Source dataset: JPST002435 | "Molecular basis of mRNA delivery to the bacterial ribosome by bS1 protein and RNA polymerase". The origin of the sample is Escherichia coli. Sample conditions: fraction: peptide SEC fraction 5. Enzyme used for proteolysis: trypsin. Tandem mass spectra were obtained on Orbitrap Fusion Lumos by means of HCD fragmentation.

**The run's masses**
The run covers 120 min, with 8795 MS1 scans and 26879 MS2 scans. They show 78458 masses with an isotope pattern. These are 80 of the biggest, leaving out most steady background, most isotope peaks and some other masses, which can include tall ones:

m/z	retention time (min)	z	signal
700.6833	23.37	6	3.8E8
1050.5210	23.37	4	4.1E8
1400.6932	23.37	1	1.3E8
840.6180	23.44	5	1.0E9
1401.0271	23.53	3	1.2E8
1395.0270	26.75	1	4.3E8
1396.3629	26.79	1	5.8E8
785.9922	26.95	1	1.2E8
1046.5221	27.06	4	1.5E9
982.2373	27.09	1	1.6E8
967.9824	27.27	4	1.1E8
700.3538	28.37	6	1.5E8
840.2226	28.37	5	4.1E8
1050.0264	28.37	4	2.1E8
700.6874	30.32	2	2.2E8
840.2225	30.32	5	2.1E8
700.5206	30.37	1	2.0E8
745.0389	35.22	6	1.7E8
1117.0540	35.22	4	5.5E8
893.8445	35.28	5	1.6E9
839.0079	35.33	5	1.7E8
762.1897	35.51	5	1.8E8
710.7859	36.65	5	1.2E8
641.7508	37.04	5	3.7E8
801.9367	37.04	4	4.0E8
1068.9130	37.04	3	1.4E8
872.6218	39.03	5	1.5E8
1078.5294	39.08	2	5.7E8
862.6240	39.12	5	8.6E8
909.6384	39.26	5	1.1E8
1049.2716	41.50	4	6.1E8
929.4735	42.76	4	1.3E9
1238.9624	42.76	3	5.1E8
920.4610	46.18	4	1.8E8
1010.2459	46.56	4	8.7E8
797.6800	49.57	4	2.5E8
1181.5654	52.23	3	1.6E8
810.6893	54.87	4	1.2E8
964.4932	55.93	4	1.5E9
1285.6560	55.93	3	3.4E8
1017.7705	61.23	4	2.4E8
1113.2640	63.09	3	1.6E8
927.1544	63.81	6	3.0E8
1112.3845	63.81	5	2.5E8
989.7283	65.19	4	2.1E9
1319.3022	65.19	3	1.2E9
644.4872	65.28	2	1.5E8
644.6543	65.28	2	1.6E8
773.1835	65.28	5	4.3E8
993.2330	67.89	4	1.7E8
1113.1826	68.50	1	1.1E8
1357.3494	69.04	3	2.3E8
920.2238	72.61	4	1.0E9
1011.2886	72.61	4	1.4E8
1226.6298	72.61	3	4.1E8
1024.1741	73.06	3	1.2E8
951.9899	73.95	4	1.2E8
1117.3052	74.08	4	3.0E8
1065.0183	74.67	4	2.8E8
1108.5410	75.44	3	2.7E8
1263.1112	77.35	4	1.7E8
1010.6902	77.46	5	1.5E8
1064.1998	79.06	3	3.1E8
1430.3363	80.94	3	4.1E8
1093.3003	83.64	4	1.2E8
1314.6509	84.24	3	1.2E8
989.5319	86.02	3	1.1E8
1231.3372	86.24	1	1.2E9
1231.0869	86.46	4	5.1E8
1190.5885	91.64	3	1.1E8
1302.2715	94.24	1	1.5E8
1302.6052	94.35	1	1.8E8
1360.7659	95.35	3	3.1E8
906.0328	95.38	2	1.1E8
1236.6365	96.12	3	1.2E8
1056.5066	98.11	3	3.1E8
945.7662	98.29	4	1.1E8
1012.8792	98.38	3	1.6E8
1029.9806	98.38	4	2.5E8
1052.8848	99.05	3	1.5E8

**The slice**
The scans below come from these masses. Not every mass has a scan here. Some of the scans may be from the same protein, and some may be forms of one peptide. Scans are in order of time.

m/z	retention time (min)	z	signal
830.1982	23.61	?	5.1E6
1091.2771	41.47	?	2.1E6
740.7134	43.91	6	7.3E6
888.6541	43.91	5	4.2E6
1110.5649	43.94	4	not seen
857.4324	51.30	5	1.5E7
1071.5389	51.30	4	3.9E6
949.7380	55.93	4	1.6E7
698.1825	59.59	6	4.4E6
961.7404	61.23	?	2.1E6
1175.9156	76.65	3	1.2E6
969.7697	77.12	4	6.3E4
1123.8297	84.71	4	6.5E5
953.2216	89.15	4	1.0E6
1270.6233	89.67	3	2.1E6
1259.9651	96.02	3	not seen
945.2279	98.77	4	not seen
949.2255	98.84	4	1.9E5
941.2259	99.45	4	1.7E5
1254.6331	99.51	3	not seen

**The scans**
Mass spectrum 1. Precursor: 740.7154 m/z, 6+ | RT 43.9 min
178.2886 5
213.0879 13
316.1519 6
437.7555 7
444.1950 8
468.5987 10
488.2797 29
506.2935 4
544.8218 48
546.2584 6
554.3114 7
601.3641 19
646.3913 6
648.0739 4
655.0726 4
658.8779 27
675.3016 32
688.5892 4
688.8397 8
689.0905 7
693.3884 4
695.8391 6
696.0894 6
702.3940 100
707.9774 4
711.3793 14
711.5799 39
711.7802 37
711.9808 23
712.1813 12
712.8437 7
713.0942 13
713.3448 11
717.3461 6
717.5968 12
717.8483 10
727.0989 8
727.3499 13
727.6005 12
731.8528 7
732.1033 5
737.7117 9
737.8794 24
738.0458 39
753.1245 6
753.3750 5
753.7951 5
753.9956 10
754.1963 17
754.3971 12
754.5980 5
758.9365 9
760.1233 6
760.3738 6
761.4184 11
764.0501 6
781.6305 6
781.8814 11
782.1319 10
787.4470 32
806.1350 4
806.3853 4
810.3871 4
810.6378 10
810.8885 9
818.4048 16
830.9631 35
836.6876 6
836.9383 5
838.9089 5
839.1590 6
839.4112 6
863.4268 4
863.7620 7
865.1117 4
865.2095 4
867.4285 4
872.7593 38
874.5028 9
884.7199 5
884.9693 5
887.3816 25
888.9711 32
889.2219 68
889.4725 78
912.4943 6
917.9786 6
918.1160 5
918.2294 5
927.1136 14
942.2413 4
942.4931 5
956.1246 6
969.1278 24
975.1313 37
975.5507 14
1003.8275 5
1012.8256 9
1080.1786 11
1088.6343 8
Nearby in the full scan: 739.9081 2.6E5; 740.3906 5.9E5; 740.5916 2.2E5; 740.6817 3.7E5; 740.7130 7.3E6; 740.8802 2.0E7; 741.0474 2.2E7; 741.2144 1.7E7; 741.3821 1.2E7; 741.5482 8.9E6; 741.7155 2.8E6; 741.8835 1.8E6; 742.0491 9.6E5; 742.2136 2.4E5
ID: LPYGDEPDPITHLQTVAPHHAYYYSGISDILTLDETIKR (90%)
Source protein: Uncharacterized protein YjjI (yjjI, P37342)
Assignments:
y12++	702.3940
y9++	544.8218
precursor-NH3^6 M+1	738.0458
b23+++	872.7593
b26+++	975.1313
y15++	830.9631
b6	675.3016
y14++	787.4470
y8++	488.2797
y11++	658.8779
b8	887.3816
precursor-NH3^6	737.8794
y10++	601.3641
b22+++	818.4048
b24+++	927.1136
y8	975.5507
internal-PD	213.0879
y6	761.4184
b29+++	1080.1786
y12+++	468.5987
y13++	758.9365
y7	874.5028
b27+++	1012.8256
precursor-H2O^6	737.7117
y9	1088.6343
y7++	437.7555
y15+++	554.3114
internal-ISD	316.1519
b25+++	956.1246
b15++	839.4112
b5	546.2584
y5	646.3913
b21+++	764.0501
y16++	912.4943
y12-H2O++	693.3884
y13+++	506.2935

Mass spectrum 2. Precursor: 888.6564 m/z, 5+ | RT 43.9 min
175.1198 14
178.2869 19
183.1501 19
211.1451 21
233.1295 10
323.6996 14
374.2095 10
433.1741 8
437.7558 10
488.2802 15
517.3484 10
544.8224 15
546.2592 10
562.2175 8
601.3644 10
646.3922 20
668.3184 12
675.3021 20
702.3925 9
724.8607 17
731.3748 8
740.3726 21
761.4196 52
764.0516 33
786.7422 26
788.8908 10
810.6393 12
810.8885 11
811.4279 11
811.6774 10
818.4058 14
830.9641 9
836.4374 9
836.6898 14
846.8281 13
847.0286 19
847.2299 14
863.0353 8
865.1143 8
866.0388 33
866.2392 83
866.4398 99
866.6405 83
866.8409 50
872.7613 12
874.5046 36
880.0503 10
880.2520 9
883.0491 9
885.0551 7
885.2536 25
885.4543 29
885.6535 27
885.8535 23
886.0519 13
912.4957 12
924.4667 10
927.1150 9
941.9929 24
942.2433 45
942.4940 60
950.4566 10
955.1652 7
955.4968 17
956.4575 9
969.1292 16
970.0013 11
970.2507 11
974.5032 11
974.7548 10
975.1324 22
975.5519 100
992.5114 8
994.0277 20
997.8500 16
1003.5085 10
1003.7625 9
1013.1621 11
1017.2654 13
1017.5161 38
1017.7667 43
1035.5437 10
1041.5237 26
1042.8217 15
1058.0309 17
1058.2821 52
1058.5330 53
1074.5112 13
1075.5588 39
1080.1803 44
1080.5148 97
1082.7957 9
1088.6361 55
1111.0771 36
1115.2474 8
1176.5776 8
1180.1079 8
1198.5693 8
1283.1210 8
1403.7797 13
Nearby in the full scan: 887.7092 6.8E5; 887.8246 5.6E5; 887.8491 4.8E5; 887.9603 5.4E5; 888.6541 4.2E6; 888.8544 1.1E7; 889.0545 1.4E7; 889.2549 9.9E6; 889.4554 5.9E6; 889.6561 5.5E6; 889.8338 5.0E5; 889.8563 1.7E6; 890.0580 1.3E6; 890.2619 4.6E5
Same neutral mass as scan 1, in a different charge state and at about the same time. The peaks in common include scan 1's y8, y8++, y9, y9++, y10++, y12++, y15++ and y16++.
ID: LPYGDEPDPITHLQTVAPHHAYYYSGISDILTLDETIKR (99%)
Source protein: Uncharacterized protein YjjI (yjjI, P37342)
Assignments:
y8	975.5519
y38^5 M+2	866.4398
b29+++ M+1	1080.5148
y38^5 M+1	866.2392
y38^5 M+3	866.6405
y9	1088.6361
y6	761.4196
b29+++	1080.1803
y18++	1075.5588
y7	874.5046
y19++	1111.0771
b21+++	764.0516
y38^5	866.0388
precursor-NH3^5 M+1	885.4543
precursor-NH3^5 M+2	885.6535
y20+++	786.7422
b19++	1041.5237
precursor-NH3^5	885.2536
precursor-NH3^5 M+3	885.8535
b26+++	975.1324
b2	211.1451
b20+++	740.3726
y5	646.3922
y17++	994.0277
b6	675.3021
a2	183.1501
b13++	724.8607
y25+++ M+1	955.4968
y26+++	997.8500
y8++	488.2802
y9++	544.8224
y5++	323.6996
b22+++	818.4058
y1	175.1198
y12	1403.7797
b23+++	872.7613
b12++	668.3184
y16++	912.4957
y27+++	1035.5437
b14++	788.8908
b3	374.2095
b5	546.2592
y4	517.3484
y10++	601.3644
b17++	924.4667
y7++	437.7558
b24+++	927.1150
y15++	830.9641
y12++	702.3925
internal-PYGDE	562.2175
b11	1198.5693
internal-PYGD	433.1741
precursor-H2O^5	885.0551
y25+++	955.1652

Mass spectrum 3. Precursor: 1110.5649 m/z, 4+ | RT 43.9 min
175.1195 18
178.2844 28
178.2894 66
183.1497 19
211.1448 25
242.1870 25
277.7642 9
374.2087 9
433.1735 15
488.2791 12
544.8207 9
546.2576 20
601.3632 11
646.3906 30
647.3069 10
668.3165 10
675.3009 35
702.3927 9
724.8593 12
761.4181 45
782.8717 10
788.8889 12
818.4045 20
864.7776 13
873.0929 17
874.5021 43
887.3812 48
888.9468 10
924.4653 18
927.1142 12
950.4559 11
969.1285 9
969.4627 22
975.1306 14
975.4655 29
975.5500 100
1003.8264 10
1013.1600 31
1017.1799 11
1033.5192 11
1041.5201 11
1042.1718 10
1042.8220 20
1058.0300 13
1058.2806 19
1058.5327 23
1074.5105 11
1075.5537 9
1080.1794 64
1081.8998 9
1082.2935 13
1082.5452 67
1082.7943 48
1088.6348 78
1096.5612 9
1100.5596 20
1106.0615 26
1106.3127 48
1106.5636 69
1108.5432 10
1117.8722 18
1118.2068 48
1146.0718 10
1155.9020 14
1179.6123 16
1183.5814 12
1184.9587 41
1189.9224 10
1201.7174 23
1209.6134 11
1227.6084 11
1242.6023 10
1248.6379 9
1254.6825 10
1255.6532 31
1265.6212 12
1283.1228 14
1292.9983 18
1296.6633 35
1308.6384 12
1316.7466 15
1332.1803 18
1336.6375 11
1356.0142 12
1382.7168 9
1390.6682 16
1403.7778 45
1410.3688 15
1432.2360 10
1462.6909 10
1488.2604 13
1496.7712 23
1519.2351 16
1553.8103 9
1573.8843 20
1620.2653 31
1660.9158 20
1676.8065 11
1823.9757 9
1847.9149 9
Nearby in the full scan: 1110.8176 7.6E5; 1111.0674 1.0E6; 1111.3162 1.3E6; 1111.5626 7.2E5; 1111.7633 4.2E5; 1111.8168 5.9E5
The same neutral mass as scan 2, in a different charge state and at about the same time. Shared peaks include scan 2's y8, y8++, y9, y9++, y10++, y12, y12++ and y18++.
ID: LPYGDEPDPITHLQTVAPHHAYYYSGISDILTLDETIKR (98%)
Source protein: Uncharacterized protein YjjI (yjjI, P37342)
Assignments:
y8	975.5500
y9	1088.6348
precursor-NH3++++ M+1	1106.5636
b29+++	1080.1794
b8	887.3812
b30+++ M+1	1118.2068
precursor-NH3++++	1106.3127
y12	1403.7778
y6	761.4181
y7	874.5021
y31+++	1184.9587
y22++	1296.6633
b6	675.3009
y33+++	1255.6532
y5	646.3906
b26+++ M+1	975.4655
precursor-H2O++++	1106.0615
b2	211.1448
internal-IK	242.1870
y10	1201.7174
y37++++ M+2	1058.5327
b5	546.2576
y14	1573.8843
b22+++	818.4045
y15	1660.9158
a2	183.1497
y37++++ M+1	1058.2806
b17++	924.4653
b30+++	1117.8722
y23++	1332.1803
y1	175.1195
y20++	1179.6123
internal-PYGD	433.1735
y37+++	1410.3688
y11	1316.7466
b26+++	975.1306
y38++++	1082.2935
y22+++	864.7776
y37++++	1058.0300
b14++	788.8889
y8++	488.2791
b13++	724.8593
b23++	1308.6384
y36+++	1356.0142
b24+++	927.1142
b19++	1041.5201
y10++	601.3632
b12++	668.3165
y25++	1432.2360
b16++	888.9468
a6	647.3069
b17	1847.9149
b3	374.2087
y9++	544.8207
y18++	1075.5537
y12++	702.3927
y16	1823.9757

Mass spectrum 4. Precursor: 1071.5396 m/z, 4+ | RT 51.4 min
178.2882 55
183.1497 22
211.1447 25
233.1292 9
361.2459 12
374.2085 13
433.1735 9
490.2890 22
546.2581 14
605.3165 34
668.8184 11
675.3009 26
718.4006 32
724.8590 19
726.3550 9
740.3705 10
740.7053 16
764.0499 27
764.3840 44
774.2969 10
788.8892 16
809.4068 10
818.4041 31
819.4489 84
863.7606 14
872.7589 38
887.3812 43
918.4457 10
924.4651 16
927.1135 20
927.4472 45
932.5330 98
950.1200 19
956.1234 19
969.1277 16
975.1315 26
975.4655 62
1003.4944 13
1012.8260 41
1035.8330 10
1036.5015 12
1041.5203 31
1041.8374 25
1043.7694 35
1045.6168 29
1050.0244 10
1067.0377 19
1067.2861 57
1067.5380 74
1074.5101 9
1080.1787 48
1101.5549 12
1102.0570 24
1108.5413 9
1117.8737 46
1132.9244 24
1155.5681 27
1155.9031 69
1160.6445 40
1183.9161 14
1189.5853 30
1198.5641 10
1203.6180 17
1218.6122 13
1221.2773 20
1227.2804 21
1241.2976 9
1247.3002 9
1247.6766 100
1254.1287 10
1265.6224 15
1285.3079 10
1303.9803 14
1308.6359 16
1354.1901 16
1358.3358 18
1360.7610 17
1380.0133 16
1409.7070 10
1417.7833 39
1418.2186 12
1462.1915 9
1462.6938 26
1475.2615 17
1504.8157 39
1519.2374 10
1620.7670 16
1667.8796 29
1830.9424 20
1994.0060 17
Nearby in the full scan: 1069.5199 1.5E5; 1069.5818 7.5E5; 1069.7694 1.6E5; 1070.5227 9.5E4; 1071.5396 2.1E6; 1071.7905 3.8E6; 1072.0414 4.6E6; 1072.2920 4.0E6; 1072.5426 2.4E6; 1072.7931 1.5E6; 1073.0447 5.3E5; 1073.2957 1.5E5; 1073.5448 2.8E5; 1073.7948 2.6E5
Compared with scan 3, the neutral mass is about 156.10 Da lighter. The peaks in common include scan 3's b17++, b19++, b22+++, b23++, b24+++, b26+++, b29+++ and b30+++. Moved by the same mass: scan 3's y5 to 490.2890 (y4 here), y6 to 605.3165 (y5 here), y7 to 718.4006 (y6 here), y8 to 819.4489 (y7 here), y9 to 932.5330 (y8 here).
ID: LPYGDEPDPITHLQTVAPHHAYYYSGISDILTLDETIK (99%)
Source protein: Uncharacterized protein YjjI (yjjI, P37342)
Assignments:
y11	1247.6766
y8	932.5330
y7	819.4489
precursor-NH3++++ M+1	1067.5380
b31+++ M+1	1155.9031
b26+++ M+1	975.4655
precursor-NH3++++	1067.2861
b29+++	1080.1787
b30+++	1117.8737
b24+++ M+1	927.4472
b21+++ M+1	764.3840
b8	887.3812
b27+++	1012.8260
y10	1160.6445
y13	1417.7833
y14	1504.8157
b23+++	872.7589
y5	605.3165
y6	718.4006
b19++	1041.5203
b22+++	818.4041
y15	1667.8796
y9	1045.6168
b31+++	1155.5681
b21+++	764.0499
b26+++	975.1315
b6	675.3009
b26++ M+1	1462.6938
b28+++	1041.8374
b2	211.1447
y30+++	1132.9244
y19++ M+1	1102.0570
y4	490.2890
a2	183.1497
y16	1830.9424
b24+++	927.1135
b13++	724.8590
precursor-H2O++++	1067.0377
b25+++	956.1234
y36+++	1358.3358
y32+++	1203.6180
y17	1994.0060
y12	1360.7610
y24++	1354.1901
b14++	788.8892
b20+++ M+1	740.7053
b17++	924.4651
b23++	1308.6359
y35+++	1303.9803
b5	546.2581
y21++	1218.6122
b3	374.2085
y3	361.2459
y25++	1418.2186
y19++	1101.5549
b11	1198.5641
b20+++	740.3705
y25-NH3++	1409.7070
y22++	1254.1287
b26++	1462.1915
internal-PYGD	433.1735

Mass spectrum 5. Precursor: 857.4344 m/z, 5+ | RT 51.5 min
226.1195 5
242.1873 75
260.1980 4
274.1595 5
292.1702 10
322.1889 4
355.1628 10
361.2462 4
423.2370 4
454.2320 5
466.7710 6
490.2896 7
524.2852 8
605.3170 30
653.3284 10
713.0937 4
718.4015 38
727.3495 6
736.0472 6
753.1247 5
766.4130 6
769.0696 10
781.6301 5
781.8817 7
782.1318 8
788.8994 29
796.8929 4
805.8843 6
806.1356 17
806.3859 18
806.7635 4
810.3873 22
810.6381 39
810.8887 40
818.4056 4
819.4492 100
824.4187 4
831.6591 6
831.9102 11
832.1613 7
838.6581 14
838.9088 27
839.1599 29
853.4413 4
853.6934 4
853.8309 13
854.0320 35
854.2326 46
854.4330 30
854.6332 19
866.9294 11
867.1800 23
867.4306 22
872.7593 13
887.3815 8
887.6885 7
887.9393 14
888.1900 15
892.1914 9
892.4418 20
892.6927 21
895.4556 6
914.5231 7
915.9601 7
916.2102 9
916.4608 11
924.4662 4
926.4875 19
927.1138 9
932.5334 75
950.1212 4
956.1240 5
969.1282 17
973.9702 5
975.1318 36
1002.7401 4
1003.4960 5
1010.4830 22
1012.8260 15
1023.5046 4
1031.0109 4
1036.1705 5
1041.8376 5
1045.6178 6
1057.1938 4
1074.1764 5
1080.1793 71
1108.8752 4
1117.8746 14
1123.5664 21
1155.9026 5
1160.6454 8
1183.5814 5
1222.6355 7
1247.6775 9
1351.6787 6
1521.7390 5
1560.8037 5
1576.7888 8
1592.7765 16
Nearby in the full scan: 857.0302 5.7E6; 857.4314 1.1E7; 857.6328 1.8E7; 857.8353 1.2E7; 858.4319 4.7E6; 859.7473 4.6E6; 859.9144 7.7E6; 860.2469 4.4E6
The same neutral mass as scan 4, in a different charge state and at about the same time. The peaks in common include that scan's y4, y5, y6, y7, y8, y9, y10 and y11.
ID: LPYGDEPDPITHLQTVAPHHAYYYSGISDILTLDETIK (90%)
Source protein: Uncharacterized protein YjjI (yjjI, P37342)
Assignments:
y7	819.4492
y2-H2O	242.1873
y8	932.5334
b29+++	1080.1793
precursor-NH3^5 M+1	854.2326
y6	718.4015
b26+++	975.1318
precursor-NH3^5	854.0320
precursor-NH3^5 M+2	854.4330
y5	605.3170
precursor-NH3^5 M+3	854.6332
b27+++	1012.8260
b30+++	1117.8746
b23+++	872.7593
precursor-H2O^5	853.8309
y11	1247.6775
b24+++	927.1138
b8	887.3815
y10	1160.6454
y8-H2O	914.5231
y4	490.2896
y8++	466.7710
y9	1045.6178
b25+++	956.1240
b28+++	1041.8376
b22+++	818.4056
y3	361.2462
b17++	924.4662
y2	260.1980

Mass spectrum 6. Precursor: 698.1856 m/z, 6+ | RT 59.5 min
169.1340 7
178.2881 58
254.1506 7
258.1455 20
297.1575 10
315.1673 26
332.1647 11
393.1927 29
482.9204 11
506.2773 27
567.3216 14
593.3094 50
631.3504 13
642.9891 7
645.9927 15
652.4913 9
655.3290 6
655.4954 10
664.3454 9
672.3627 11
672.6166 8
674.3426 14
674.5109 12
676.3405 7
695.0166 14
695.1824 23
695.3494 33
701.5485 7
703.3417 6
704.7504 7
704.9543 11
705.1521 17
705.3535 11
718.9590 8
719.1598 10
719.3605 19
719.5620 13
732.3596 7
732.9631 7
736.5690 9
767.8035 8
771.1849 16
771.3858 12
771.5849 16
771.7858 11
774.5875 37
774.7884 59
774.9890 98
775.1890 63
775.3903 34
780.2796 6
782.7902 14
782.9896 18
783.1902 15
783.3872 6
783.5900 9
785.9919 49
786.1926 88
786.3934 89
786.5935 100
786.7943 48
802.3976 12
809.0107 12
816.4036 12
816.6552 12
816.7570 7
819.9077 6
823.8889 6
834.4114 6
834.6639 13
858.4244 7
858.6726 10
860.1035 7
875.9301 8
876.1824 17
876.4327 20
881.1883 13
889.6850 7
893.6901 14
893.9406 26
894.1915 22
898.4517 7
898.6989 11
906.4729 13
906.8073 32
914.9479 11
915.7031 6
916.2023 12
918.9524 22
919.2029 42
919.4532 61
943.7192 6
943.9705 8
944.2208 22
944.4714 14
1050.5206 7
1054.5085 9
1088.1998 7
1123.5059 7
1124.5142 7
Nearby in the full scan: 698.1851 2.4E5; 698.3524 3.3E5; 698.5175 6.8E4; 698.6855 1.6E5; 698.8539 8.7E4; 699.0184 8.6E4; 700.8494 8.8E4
ID: none found

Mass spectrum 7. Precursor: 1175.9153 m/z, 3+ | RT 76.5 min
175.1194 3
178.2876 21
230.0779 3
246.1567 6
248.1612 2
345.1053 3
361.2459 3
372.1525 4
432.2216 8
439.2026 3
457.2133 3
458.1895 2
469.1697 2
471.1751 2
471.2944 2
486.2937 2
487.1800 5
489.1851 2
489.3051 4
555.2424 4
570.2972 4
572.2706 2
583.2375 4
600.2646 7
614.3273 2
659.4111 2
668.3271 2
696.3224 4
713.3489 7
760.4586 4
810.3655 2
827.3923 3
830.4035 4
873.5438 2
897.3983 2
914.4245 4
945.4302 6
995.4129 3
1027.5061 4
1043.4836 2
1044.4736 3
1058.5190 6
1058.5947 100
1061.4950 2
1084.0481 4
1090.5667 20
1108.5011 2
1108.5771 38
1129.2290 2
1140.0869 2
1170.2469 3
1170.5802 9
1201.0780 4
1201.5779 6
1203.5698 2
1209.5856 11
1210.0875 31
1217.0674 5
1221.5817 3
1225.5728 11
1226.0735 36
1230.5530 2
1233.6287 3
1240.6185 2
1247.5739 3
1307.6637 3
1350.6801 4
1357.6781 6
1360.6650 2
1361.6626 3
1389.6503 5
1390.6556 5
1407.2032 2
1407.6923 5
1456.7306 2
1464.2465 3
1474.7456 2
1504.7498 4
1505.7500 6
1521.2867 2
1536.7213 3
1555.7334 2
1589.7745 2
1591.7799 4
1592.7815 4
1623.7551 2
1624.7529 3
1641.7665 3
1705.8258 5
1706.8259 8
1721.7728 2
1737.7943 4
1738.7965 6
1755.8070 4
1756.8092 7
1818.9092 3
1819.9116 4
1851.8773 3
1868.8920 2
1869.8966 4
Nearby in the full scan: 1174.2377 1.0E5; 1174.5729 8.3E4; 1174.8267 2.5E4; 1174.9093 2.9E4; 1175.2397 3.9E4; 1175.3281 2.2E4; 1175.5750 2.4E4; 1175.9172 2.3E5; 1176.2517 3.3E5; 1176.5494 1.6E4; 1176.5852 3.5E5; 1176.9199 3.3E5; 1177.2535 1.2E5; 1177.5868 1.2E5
ID: VMDVAAAPGSKTTQISARM(+15.99)NNEGAILANEFSASR selected as M+2 (35%); alternatively another sequence or form (65%)
Source protein: Ribosomal RNA small subunit methyltransferase F (rsmF, P76273), if the peptide is right
Assignments:
y10-NH3	1090.5667
b14	1357.6781
y15	1592.7815
b11	1027.5061
y29++	1504.7498
y20++	1084.0481
y6	696.3224
y1	175.1194
y16-H2O	1721.7728
y7	810.3655
y23-NH3++	1240.6185
y31++	1589.7745

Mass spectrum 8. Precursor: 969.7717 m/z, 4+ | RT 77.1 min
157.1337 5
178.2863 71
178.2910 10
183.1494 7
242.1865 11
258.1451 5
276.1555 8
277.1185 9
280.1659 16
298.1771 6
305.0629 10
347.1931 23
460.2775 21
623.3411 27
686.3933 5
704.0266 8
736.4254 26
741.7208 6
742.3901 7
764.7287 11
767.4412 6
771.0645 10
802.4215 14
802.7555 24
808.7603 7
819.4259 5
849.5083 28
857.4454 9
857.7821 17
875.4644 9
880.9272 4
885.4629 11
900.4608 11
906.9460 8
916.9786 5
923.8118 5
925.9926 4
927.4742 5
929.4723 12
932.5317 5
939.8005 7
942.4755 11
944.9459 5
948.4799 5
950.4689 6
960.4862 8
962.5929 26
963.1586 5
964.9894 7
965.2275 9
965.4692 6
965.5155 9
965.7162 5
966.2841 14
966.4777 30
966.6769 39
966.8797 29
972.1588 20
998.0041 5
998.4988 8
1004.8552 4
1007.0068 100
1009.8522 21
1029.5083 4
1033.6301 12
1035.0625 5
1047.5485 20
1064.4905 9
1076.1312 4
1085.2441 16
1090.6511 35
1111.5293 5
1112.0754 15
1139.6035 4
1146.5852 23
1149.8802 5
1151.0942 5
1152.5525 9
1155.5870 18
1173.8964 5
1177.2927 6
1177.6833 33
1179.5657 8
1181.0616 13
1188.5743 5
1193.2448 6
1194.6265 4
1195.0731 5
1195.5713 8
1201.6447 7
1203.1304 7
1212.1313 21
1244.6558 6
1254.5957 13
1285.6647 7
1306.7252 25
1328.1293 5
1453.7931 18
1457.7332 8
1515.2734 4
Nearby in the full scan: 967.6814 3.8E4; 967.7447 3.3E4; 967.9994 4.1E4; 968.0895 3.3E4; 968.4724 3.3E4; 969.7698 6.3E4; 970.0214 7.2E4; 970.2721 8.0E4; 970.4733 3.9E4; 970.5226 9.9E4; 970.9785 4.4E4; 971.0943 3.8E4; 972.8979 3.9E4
ID: ISPNNKIPAIVDHSPADGGEPLSLFESGAILLYLAEK (99%)
Source protein: Disulfide-bond oxidoreductase YfcG (yfcG, P77526)
Assignments:
b20++	1007.0068
y10	1090.6511
y11	1177.6833
y7	849.5083
y5	623.3411
y6	736.4254
y8	962.5929
y12	1306.7252
b23-H2O++	1146.5852
y3	347.1931
y4	460.2775
b30+++	1009.8522
b24++	1212.1313
b31+++	1047.5485
b29+++	972.1588
y13	1453.7931
b23++	1155.5870
b25+++ M+1	857.7821
b32+++	1085.2441
b3-H2O	280.1659
b22++	1112.0754
y9	1033.6301
b27+++	929.4723
internal-KI	242.1865
b17++	885.4629
b26+++	900.4608
precursor-NH3++++	965.5155
b25+++	857.4454
internal-FE	277.1185
y2	276.1555
b20-NH3++	998.4988
b29++	1457.7332
b21+++	704.0266
b25++	1285.6647
b24-H2O++	1203.1304
b7	767.4412
b3	298.1771
b22+++	741.7208
b34+++	1177.2927
b20-H2O++	998.0041
y17++	932.5317
y2-H2O	258.1451
b28+++	948.4799
y29+++	1004.8552
b33+++	1139.6035

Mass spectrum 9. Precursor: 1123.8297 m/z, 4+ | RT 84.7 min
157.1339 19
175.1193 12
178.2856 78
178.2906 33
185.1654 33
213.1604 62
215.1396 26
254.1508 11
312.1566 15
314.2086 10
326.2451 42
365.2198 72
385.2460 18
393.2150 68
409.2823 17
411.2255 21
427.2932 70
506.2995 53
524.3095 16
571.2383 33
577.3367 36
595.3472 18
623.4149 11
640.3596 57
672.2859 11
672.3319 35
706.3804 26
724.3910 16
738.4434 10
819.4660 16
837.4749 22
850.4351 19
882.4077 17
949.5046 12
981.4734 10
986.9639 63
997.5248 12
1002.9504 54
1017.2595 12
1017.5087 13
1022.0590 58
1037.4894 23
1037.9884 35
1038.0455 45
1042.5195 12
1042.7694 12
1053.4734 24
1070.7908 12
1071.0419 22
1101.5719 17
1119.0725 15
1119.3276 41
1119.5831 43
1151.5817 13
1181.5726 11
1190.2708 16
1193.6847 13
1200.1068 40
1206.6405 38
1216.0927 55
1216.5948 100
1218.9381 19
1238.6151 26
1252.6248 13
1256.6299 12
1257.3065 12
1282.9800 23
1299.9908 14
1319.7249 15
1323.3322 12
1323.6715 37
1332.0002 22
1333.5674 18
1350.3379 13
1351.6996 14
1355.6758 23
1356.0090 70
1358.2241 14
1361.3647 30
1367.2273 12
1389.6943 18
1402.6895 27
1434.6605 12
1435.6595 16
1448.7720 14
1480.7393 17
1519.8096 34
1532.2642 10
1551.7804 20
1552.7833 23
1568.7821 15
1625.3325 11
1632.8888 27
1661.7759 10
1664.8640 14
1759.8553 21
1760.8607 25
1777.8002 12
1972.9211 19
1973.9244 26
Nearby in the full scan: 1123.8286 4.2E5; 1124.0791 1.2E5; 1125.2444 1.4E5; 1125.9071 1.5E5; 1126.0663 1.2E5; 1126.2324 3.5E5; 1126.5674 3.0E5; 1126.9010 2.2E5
ID: no peptide assigned

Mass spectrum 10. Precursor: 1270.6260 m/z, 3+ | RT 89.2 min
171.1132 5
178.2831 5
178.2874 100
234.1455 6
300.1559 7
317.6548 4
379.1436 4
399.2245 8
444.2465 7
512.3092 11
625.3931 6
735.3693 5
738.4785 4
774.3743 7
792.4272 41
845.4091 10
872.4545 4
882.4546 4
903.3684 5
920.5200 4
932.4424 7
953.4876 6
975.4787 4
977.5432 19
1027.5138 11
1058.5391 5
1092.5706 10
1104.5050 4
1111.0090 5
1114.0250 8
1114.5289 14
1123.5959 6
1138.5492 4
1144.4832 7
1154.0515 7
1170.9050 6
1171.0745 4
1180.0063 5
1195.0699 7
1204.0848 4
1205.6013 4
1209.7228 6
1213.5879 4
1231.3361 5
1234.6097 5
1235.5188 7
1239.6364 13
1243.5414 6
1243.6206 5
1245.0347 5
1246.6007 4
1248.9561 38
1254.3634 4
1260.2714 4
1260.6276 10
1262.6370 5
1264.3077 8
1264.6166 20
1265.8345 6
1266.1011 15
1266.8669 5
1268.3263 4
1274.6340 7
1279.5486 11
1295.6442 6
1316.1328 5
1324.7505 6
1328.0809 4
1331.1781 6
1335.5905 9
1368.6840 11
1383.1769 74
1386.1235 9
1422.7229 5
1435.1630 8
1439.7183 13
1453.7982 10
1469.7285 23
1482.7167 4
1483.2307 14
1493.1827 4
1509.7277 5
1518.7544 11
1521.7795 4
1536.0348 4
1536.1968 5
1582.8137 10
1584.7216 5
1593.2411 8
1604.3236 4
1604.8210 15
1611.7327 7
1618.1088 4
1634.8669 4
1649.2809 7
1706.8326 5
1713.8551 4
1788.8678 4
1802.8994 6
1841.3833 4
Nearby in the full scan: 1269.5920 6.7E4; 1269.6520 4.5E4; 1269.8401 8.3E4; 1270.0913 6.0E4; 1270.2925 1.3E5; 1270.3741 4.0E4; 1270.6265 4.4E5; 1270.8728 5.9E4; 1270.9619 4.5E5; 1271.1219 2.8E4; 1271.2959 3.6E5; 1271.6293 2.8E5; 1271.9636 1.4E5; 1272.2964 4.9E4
ID: AAIEEM(+15.99)LASLPAEW(+31.99)C(+57.02)NIDILVNNAGLALGMEPAHK (35%); alternatively another sequence or form (65%)
Source protein: NADP-dependent 3-hydroxy acid dehydrogenase YdfG (ydfG, Q8X505), if the peptide is right
Assignments:
y25++	1383.1769
precursor-H2O+++	1264.6166
y27++	1483.2307
y26++	1439.7183
b10-H2O	1027.5138
y28++	1518.7544
b8	845.4091
b9	932.4424
b7	774.3743
y9	953.4876
y11	1123.5959
y14	1422.7229
y22++	1234.6097
y8	882.4546
y16	1634.8669
y15	1521.7795

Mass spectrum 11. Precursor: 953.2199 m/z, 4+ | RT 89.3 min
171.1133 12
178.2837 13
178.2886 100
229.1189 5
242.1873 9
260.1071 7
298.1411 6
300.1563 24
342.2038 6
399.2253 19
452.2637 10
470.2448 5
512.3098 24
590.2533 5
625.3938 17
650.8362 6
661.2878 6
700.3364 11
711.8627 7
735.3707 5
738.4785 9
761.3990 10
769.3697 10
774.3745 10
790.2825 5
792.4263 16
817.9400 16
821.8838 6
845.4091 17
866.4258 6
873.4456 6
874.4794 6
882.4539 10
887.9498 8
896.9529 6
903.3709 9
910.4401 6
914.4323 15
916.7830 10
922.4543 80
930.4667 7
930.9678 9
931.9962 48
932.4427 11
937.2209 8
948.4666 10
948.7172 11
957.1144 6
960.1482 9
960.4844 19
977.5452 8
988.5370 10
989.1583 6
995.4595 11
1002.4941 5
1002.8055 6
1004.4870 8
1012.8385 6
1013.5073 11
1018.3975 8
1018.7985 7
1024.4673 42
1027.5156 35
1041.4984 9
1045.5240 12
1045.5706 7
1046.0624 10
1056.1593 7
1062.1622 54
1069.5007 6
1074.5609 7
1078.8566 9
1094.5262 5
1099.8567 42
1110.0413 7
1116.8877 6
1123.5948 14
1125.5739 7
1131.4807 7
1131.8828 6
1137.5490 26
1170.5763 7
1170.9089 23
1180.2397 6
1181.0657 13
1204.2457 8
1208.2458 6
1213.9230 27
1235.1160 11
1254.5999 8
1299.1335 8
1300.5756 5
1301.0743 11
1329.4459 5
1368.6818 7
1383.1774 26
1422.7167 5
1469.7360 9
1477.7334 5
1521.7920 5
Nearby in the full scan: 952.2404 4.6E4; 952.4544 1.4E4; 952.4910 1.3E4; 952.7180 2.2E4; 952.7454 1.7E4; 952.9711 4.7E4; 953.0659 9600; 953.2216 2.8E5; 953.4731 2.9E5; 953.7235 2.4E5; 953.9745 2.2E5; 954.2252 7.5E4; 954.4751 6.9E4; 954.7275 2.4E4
ID: AAIEEM(+15.99)LASLPAEW(+31.99)C(+57.02)NIDILVNNAGLALGMEPAHK (85%); alternatively another sequence or form (15%)
Source protein: NADP-dependent 3-hydroxy acid dehydrogenase YdfG (ydfG, Q8X505)
Assignments:
y25+++	922.4543
y18++	931.9962
b10-H2O	1027.5156
y25++	1383.1774
y26+++ M+1	960.4844
b8	845.4091
y16++	817.9400
b9-H2O	914.4323
y11	1123.5948
b10	1045.5240
precursor-H2O++++	948.7172
b9	932.4427
y19++	988.5370
y15++	761.3990
y7	769.3697
b7	774.3745
y8	882.4539
y4	452.2637
y26+++	960.1482
y23++	1299.1335
precursor-CH4SO++++	937.2209
y14++	711.8627
y21++	1125.5739
y27+++	989.1583
b6	661.2878
y28+++	1012.8385
internal-IDI	342.2038
y23+++	866.4258
internal-PAE	298.1411
y17++	874.4794
y15	1521.7920
y14	1422.7167
internal-PAEW(+31.99)C(+57.02)N	790.2825

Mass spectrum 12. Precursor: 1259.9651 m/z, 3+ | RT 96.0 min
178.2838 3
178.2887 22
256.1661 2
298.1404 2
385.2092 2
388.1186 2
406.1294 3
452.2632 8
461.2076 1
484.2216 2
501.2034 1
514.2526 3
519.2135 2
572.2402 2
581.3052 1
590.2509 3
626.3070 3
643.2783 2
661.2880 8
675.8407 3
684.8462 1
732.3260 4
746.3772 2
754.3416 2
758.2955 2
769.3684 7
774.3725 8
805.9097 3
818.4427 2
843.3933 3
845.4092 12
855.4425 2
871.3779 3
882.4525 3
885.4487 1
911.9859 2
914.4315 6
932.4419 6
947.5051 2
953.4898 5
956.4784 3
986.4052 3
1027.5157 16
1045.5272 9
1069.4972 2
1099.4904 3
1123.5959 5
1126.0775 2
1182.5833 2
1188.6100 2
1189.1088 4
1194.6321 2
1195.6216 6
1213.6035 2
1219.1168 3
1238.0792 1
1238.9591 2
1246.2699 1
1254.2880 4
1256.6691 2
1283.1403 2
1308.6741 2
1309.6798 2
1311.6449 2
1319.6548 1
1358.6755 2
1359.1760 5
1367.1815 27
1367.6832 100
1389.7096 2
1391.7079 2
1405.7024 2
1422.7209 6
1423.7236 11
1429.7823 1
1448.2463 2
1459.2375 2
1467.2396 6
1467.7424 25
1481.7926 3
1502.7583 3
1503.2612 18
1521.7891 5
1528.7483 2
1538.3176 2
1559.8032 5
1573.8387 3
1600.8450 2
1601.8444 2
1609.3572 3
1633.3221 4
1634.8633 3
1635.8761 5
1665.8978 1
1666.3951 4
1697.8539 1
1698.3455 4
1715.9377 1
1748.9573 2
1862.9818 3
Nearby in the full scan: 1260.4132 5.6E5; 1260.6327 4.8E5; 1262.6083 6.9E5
Compared with scan 11, this peptide measures about 31.98 Da lighter. Recurring here: that scan's b9, b10, y4, y7, y8, y11, y14 and y15. Moved by the same mass, divided by the ion's charge: scan 11's y23++ to 1283.1403, y25++ to 1367.1815.
ID: AAIEEM(+15.99)LASLPAEWC(+57.02)NIDILVNNAGLALGMEPAHK (99%)
Source protein: NADP-dependent 3-hydroxy acid dehydrogenase YdfG (ydfG, Q8X505)
Assignments:
y25++	1367.1815
b10-H2O	1027.5157
b8	845.4092
y26++	1423.7236
b10	1045.5272
b7	774.3725
y4	452.2632
b6	661.2880
y7	769.3684
b9	932.4419
y27++	1467.2396
y14	1422.7209
b9-H2O	914.4315
y15	1521.7891
y11	1123.5959
y25-NH3++ M+1	1359.1760
y16 M+1	1635.8761
y9	953.4898
precursor-NH3+++	1254.2880
y28++	1502.7583
y16	1634.8633
internal-EEM(+15.99)	406.1294
y8	882.4525
b5	514.2526
y18	1862.9818
y12	1194.6321
internal-EEM(+15.99)-H2O	388.1186
y13 M+1	1309.6798
internal-IEEM(+15.99)	519.2135
y13	1308.6741
a7	746.3772
y25-NH3++	1358.6755
y14-NH3	1405.7024
internal-PAEWC(+57.02)N	758.2955
b3	256.1661
b6-H2O	643.2783
internal-PAE	298.1404
internal-PAEW	484.2216
y23++	1283.1403
b14	1528.7483
b4	385.2092
y5	581.3052
internal-EM(+15.99)LA	461.2076

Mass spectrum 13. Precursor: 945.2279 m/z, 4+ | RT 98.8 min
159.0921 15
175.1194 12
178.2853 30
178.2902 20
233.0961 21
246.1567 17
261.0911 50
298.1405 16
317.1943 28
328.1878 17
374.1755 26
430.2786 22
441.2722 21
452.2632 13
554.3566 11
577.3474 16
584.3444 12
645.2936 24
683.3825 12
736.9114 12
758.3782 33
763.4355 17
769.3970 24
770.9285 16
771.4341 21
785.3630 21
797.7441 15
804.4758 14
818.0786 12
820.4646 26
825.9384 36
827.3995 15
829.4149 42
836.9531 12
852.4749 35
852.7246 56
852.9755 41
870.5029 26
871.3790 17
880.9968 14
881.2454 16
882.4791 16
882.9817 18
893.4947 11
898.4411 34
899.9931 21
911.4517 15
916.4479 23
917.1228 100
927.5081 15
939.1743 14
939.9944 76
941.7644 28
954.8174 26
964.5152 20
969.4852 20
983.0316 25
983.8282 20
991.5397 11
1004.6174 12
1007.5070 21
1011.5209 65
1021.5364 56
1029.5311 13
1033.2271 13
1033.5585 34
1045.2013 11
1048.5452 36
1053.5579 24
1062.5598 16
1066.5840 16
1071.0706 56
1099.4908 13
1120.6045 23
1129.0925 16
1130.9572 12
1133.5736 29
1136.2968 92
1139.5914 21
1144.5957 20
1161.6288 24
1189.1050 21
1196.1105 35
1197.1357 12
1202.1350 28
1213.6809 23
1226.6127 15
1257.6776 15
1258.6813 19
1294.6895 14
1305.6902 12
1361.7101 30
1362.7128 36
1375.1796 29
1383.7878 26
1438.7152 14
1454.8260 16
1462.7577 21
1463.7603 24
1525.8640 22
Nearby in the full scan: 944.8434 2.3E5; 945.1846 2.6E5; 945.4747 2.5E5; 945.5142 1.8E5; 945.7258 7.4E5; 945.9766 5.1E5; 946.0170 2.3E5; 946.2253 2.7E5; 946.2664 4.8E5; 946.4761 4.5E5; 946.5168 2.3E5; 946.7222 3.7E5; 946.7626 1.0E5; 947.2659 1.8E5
ID: AAIEEMLASLPAEWC(+57.02)NIDILVNNAGLALGM(+15.99)EPAHK (99%)
Source protein: NADP-dependent 3-hydroxy acid dehydrogenase YdfG (ydfG, Q8X505)
Assignments:
y25+++	917.1228
y18++	939.9944
b10-H2O	1011.5209
b8	829.4149
y16++	825.9384
y8	898.4411
b7	758.3782
y25++	1375.1796
y21++	1133.5736
y26+++	954.8174
y20++	1053.5579
y15++	769.3970
b6	645.2936
b9	916.4479
y28+++	1007.5070
internal-DILV	441.2722
y7	785.3630
y11	1139.5914
y27+++	983.8282
y9	969.4852
y17++ M+1	882.9817
y17++	882.4791
internal-PAE	298.1405
imm(W)	159.0921
y22++	1226.6127
y14	1438.7152
y4	452.2632
b10	1029.5311
y22+++	818.0786
y29+++	1045.2013
Further peaks fit a co-eluting peptide: EMLPLVDKPLIQYVVNEC(+57.02)IAAGITEIVLVTHSSK (4+), giving b2 261.0911, b3 374.1755, b6 683.3825, y7 771.4341, y8 870.5029, y11 1213.6809, y13 1383.7878, y14 1454.8260, y15 1525.8640

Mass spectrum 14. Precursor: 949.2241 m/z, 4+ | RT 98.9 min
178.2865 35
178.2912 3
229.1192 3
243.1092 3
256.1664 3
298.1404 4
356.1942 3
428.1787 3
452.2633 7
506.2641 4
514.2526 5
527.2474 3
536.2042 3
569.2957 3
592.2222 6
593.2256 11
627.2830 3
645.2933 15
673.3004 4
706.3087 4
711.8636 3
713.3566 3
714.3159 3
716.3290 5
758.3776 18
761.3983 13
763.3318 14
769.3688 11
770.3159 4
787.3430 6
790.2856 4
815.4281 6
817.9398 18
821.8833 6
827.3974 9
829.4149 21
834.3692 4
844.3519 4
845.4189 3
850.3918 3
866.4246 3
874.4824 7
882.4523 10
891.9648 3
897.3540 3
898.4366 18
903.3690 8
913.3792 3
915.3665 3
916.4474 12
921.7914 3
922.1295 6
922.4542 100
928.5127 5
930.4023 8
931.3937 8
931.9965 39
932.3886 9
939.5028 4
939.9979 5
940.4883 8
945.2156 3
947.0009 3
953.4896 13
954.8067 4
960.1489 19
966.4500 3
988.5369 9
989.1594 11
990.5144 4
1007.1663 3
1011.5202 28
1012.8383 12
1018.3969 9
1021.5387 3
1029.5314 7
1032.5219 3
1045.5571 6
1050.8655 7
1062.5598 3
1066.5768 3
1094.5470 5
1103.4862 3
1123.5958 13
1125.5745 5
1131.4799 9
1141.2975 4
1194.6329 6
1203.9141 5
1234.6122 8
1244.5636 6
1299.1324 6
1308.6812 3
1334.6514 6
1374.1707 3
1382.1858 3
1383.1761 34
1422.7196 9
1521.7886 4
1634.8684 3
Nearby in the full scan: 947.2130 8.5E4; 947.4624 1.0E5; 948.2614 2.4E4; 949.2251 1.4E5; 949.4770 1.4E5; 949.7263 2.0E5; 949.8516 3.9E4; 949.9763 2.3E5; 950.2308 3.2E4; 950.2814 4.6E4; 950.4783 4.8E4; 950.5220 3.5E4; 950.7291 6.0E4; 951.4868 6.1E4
Relative to scan 11, the neutral mass is about 15.98 Da lighter. Recurring here: that scan's y21++, y23++, y23+++, y25++, y25+++, y26+++, y27+++ and y28+++. Shifted by that mass: scan 11's b6 to 645.2933, b7 to 758.3776, b8 to 829.4149, b9 to 916.4474, b10 to 1029.5314.
ID: AAIEEMLASLPAEW(+31.99)C(+57.02)NIDILVNNAGLALGMEPAHK (90%)
Source protein: NADP-dependent 3-hydroxy acid dehydrogenase YdfG (ydfG, Q8X505)
Assignments:
y25+++	922.4542
y18++	931.9965
y25++	1383.1761
b10-H2O	1011.5202
b8	829.4149
y26+++	960.1489
y16++	817.9398
b7	758.3776
b9-H2O	898.4366
b6	645.2933
y15++	761.3983
y9	953.4896
y11	1123.5958
b9	916.4474
y28+++	1012.8383
y27+++	989.1594
y7	769.3688
y8	882.4523
y14	1422.7196
y19++	988.5369
y22++	1234.6122
y4	452.2633
y17++	874.4824
b10	1029.5314
y23++	1299.1324
y20++	1045.5571
y12	1194.6329
y24++	1334.6514
b5	514.2526
y21++	1125.5745
y15	1521.7886
internal-PAE	298.1404
internal-PAEW(+31.99)C(+57.02)N	790.2856
y10	1066.5768
internal-NAG	243.1092
y23+++	866.4246
y13	1308.6812
y10+++	356.1942
y25-H2O++	1374.1707
y16	1634.8684
b3	256.1664
internal-ID	229.1192
y14++	711.8636
b6-H2O	627.2830

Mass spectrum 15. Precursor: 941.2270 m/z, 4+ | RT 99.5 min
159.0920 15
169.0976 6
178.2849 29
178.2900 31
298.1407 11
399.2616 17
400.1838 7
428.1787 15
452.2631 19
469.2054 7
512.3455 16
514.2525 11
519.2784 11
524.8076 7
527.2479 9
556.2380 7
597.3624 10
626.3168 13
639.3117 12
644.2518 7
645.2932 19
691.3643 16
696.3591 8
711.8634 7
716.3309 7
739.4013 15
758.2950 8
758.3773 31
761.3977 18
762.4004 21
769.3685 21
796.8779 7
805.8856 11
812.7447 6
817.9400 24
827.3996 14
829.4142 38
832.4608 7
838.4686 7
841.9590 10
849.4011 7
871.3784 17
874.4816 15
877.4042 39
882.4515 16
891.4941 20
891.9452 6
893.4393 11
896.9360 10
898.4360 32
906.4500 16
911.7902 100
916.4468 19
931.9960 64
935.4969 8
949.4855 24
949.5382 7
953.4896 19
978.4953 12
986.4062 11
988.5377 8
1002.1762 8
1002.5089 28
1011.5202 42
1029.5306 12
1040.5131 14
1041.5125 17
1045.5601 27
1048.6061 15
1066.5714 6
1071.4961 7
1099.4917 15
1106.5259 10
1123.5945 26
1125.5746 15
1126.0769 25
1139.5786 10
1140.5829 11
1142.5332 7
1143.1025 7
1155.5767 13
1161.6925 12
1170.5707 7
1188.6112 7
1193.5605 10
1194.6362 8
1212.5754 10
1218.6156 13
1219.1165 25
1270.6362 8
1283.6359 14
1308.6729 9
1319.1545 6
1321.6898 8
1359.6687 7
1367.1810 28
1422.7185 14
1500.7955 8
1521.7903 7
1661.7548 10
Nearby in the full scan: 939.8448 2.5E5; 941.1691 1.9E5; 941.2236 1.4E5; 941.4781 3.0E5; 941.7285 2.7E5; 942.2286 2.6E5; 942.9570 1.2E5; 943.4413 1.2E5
Compared with scan 12, this peptide measures about 15.99 Da lighter. Shared peaks include scan 12's y8, y9, y11, y12, y13, y14, y15 and y25++. Shifted by that mass: scan 12's b6 to 645.2932, b7 to 758.3773, b8 to 829.4142, b9 to 916.4468, b10 to 1029.5306.
ID: AAIEEMLASLPAEWC(+57.02)NIDILVNNAGLALGMEPAHK (99%)
Source protein: NADP-dependent 3-hydroxy acid dehydrogenase YdfG (ydfG, Q8X505)
Assignments:
y25+++	911.7902
y18++	931.9960
b10-H2O	1011.5202
b8	829.4142
b9-H2O	898.4360
b7	758.3773
y25++	1367.1810
y20++	1045.5601
y11	1123.5945
y21++ M+1	1126.0769
y22++ M+1	1219.1165
y16++	817.9400
y26+++	949.4855
y7	769.3685
y9	953.4896
y4	452.2631
b6	645.2932
b9	916.4468
y15++	761.3977
y8	882.4515
imm(W)	159.0920
y17++	874.4816
y21++	1125.5746
y14	1422.7185
y22++	1218.6156
b10	1029.5306
y27+++	978.4953
internal-PAE	298.1407
b5	514.2525
y13	1308.6729
internal-PAEWC(+57.02)N	758.2950
y12	1194.6362
y28+++	1002.1762
y19++	988.5377
internal-PAEWC(+57.02)	644.2518
y15	1521.7903
y14++	711.8634
y22+++	812.7447
y10	1066.5714
internal-PA	169.0976

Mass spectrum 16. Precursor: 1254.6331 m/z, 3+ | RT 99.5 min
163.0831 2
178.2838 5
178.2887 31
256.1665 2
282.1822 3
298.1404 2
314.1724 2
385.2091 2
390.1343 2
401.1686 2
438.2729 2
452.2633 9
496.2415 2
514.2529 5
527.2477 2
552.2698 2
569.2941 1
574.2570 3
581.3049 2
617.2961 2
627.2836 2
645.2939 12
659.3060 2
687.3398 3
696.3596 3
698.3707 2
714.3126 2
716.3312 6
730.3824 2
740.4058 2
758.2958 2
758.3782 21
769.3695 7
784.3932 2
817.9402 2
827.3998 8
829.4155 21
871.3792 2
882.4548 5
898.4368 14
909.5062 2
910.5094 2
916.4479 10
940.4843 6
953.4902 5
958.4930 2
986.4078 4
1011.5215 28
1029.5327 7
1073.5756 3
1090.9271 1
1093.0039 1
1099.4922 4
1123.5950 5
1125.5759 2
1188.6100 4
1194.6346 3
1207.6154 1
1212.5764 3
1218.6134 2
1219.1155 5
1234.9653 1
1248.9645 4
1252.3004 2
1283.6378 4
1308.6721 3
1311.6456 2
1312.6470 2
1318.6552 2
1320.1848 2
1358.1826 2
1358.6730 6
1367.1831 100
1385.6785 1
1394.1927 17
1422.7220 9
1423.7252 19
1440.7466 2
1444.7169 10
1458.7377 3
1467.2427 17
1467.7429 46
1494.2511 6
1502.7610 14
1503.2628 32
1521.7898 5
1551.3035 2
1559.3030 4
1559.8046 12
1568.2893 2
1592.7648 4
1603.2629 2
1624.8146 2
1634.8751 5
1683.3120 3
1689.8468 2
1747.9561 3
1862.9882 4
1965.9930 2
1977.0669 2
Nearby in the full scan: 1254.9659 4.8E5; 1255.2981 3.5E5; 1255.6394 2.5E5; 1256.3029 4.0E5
The same neutral mass as scan 15, at another charge and at about the same time. Recurring here: scan 15's y12, y13, y14, y15, y16++, y21++, y22++ and y25++.
ID: AAIEEMLASLPAEWC(+57.02)NIDILVNNAGLALGMEPAHK (99%)
Source protein: NADP-dependent 3-hydroxy acid dehydrogenase YdfG (ydfG, Q8X505)
Assignments:
y25++	1367.1831
y27++ M+1	1467.7429
y28++ M+1	1503.2628
b10-H2O	1011.5215
b8	829.4155
b7	758.3782
y26++	1423.7252
y27++	1467.2427
b9-H2O	898.4368
y28++	1502.7610
y29++ M+1	1559.8046
b6	645.2939
b9	916.4479
y14	1422.7220
y4	452.2633
b10	1029.5327
y7	769.3695
y28-NH3++	1494.2511
y25-NH3++	1358.6730
y11	1123.5950
y16	1634.8751
b5	514.2529
y15	1521.7898
y8	882.4548
y22++ M+1	1219.1155
y9	953.4902
precursor-NH3+++	1248.9645
y29++	1559.3030
y18	1862.9882
y17	1747.9561
y12	1194.6346
y13	1308.6721
internal-LPA	282.1822
y27-NH3++	1458.7377
internal-EEM	390.1343
y24++	1318.6552
b6-H2O	627.2836
y30++	1624.8146
y22++	1218.6134
b4	385.2091
y21++	1125.5759
y25-H2O++	1358.1826
internal-PAEWC(+57.02)N	758.2958
internal-PAE	298.1404
b3	256.1665
a7	730.3824
y5	581.3049
a6	617.2961
y16++	817.9402
b5-H2O	496.2415
internal-AIE	314.1724

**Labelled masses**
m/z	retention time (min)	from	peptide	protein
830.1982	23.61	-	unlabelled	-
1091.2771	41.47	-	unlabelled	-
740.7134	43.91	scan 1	LPYGDEPDPITHLQTVAPHHAYYYSGISDILTLDETIKR	yjjI
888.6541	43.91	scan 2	LPYGDEPDPITHLQTVAPHHAYYYSGISDILTLDETIKR	yjjI
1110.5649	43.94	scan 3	LPYGDEPDPITHLQTVAPHHAYYYSGISDILTLDETIKR	yjjI
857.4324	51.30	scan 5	LPYGDEPDPITHLQTVAPHHAYYYSGISDILTLDETIK	yjjI
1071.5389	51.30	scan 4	LPYGDEPDPITHLQTVAPHHAYYYSGISDILTLDETIK	yjjI
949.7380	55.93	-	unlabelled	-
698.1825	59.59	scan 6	unlabelled	-
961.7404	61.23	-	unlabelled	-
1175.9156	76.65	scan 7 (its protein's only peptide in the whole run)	VMDVAAAPGSKTTQISARM(+15.99)NNEGAILANEFSASR selected as M+2 (only a guess)	rsmF, if the peptide is right (rests on one peptide)
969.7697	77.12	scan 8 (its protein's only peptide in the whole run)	ISPNNKIPAIVDHSPADGGEPLSLFESGAILLYLAEK	yfcG (rests on one peptide)
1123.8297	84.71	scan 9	unlabelled	-
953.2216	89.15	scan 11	AAIEEM(+15.99)LASLPAEW(+31.99)C(+57.02)NIDILVNNAGLALGMEPAHK	ydfG
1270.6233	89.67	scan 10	AAIEEM(+15.99)LASLPAEW(+31.99)C(+57.02)NIDILVNNAGLALGMEPAHK (only a guess)	ydfG, if the peptide is right
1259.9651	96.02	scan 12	AAIEEM(+15.99)LASLPAEWC(+57.02)NIDILVNNAGLALGMEPAHK	ydfG
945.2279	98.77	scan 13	AAIEEMLASLPAEWC(+57.02)NIDILVNNAGLALGM(+15.99)EPAHK	ydfG
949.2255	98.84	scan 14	AAIEEMLASLPAEW(+31.99)C(+57.02)NIDILVNNAGLALGMEPAHK	ydfG
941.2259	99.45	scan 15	AAIEEMLASLPAEWC(+57.02)NIDILVNNAGLALGMEPAHK	ydfG
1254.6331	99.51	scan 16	AAIEEMLASLPAEWC(+57.02)NIDILVNNAGLALGMEPAHK	ydfG

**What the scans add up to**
- Scans 1, 2, 3, 4 and 5: 2 peptides of Uncharacterized protein YjjI (yjjI, P37342). These scans cover residues 393-431 of its 516 residues.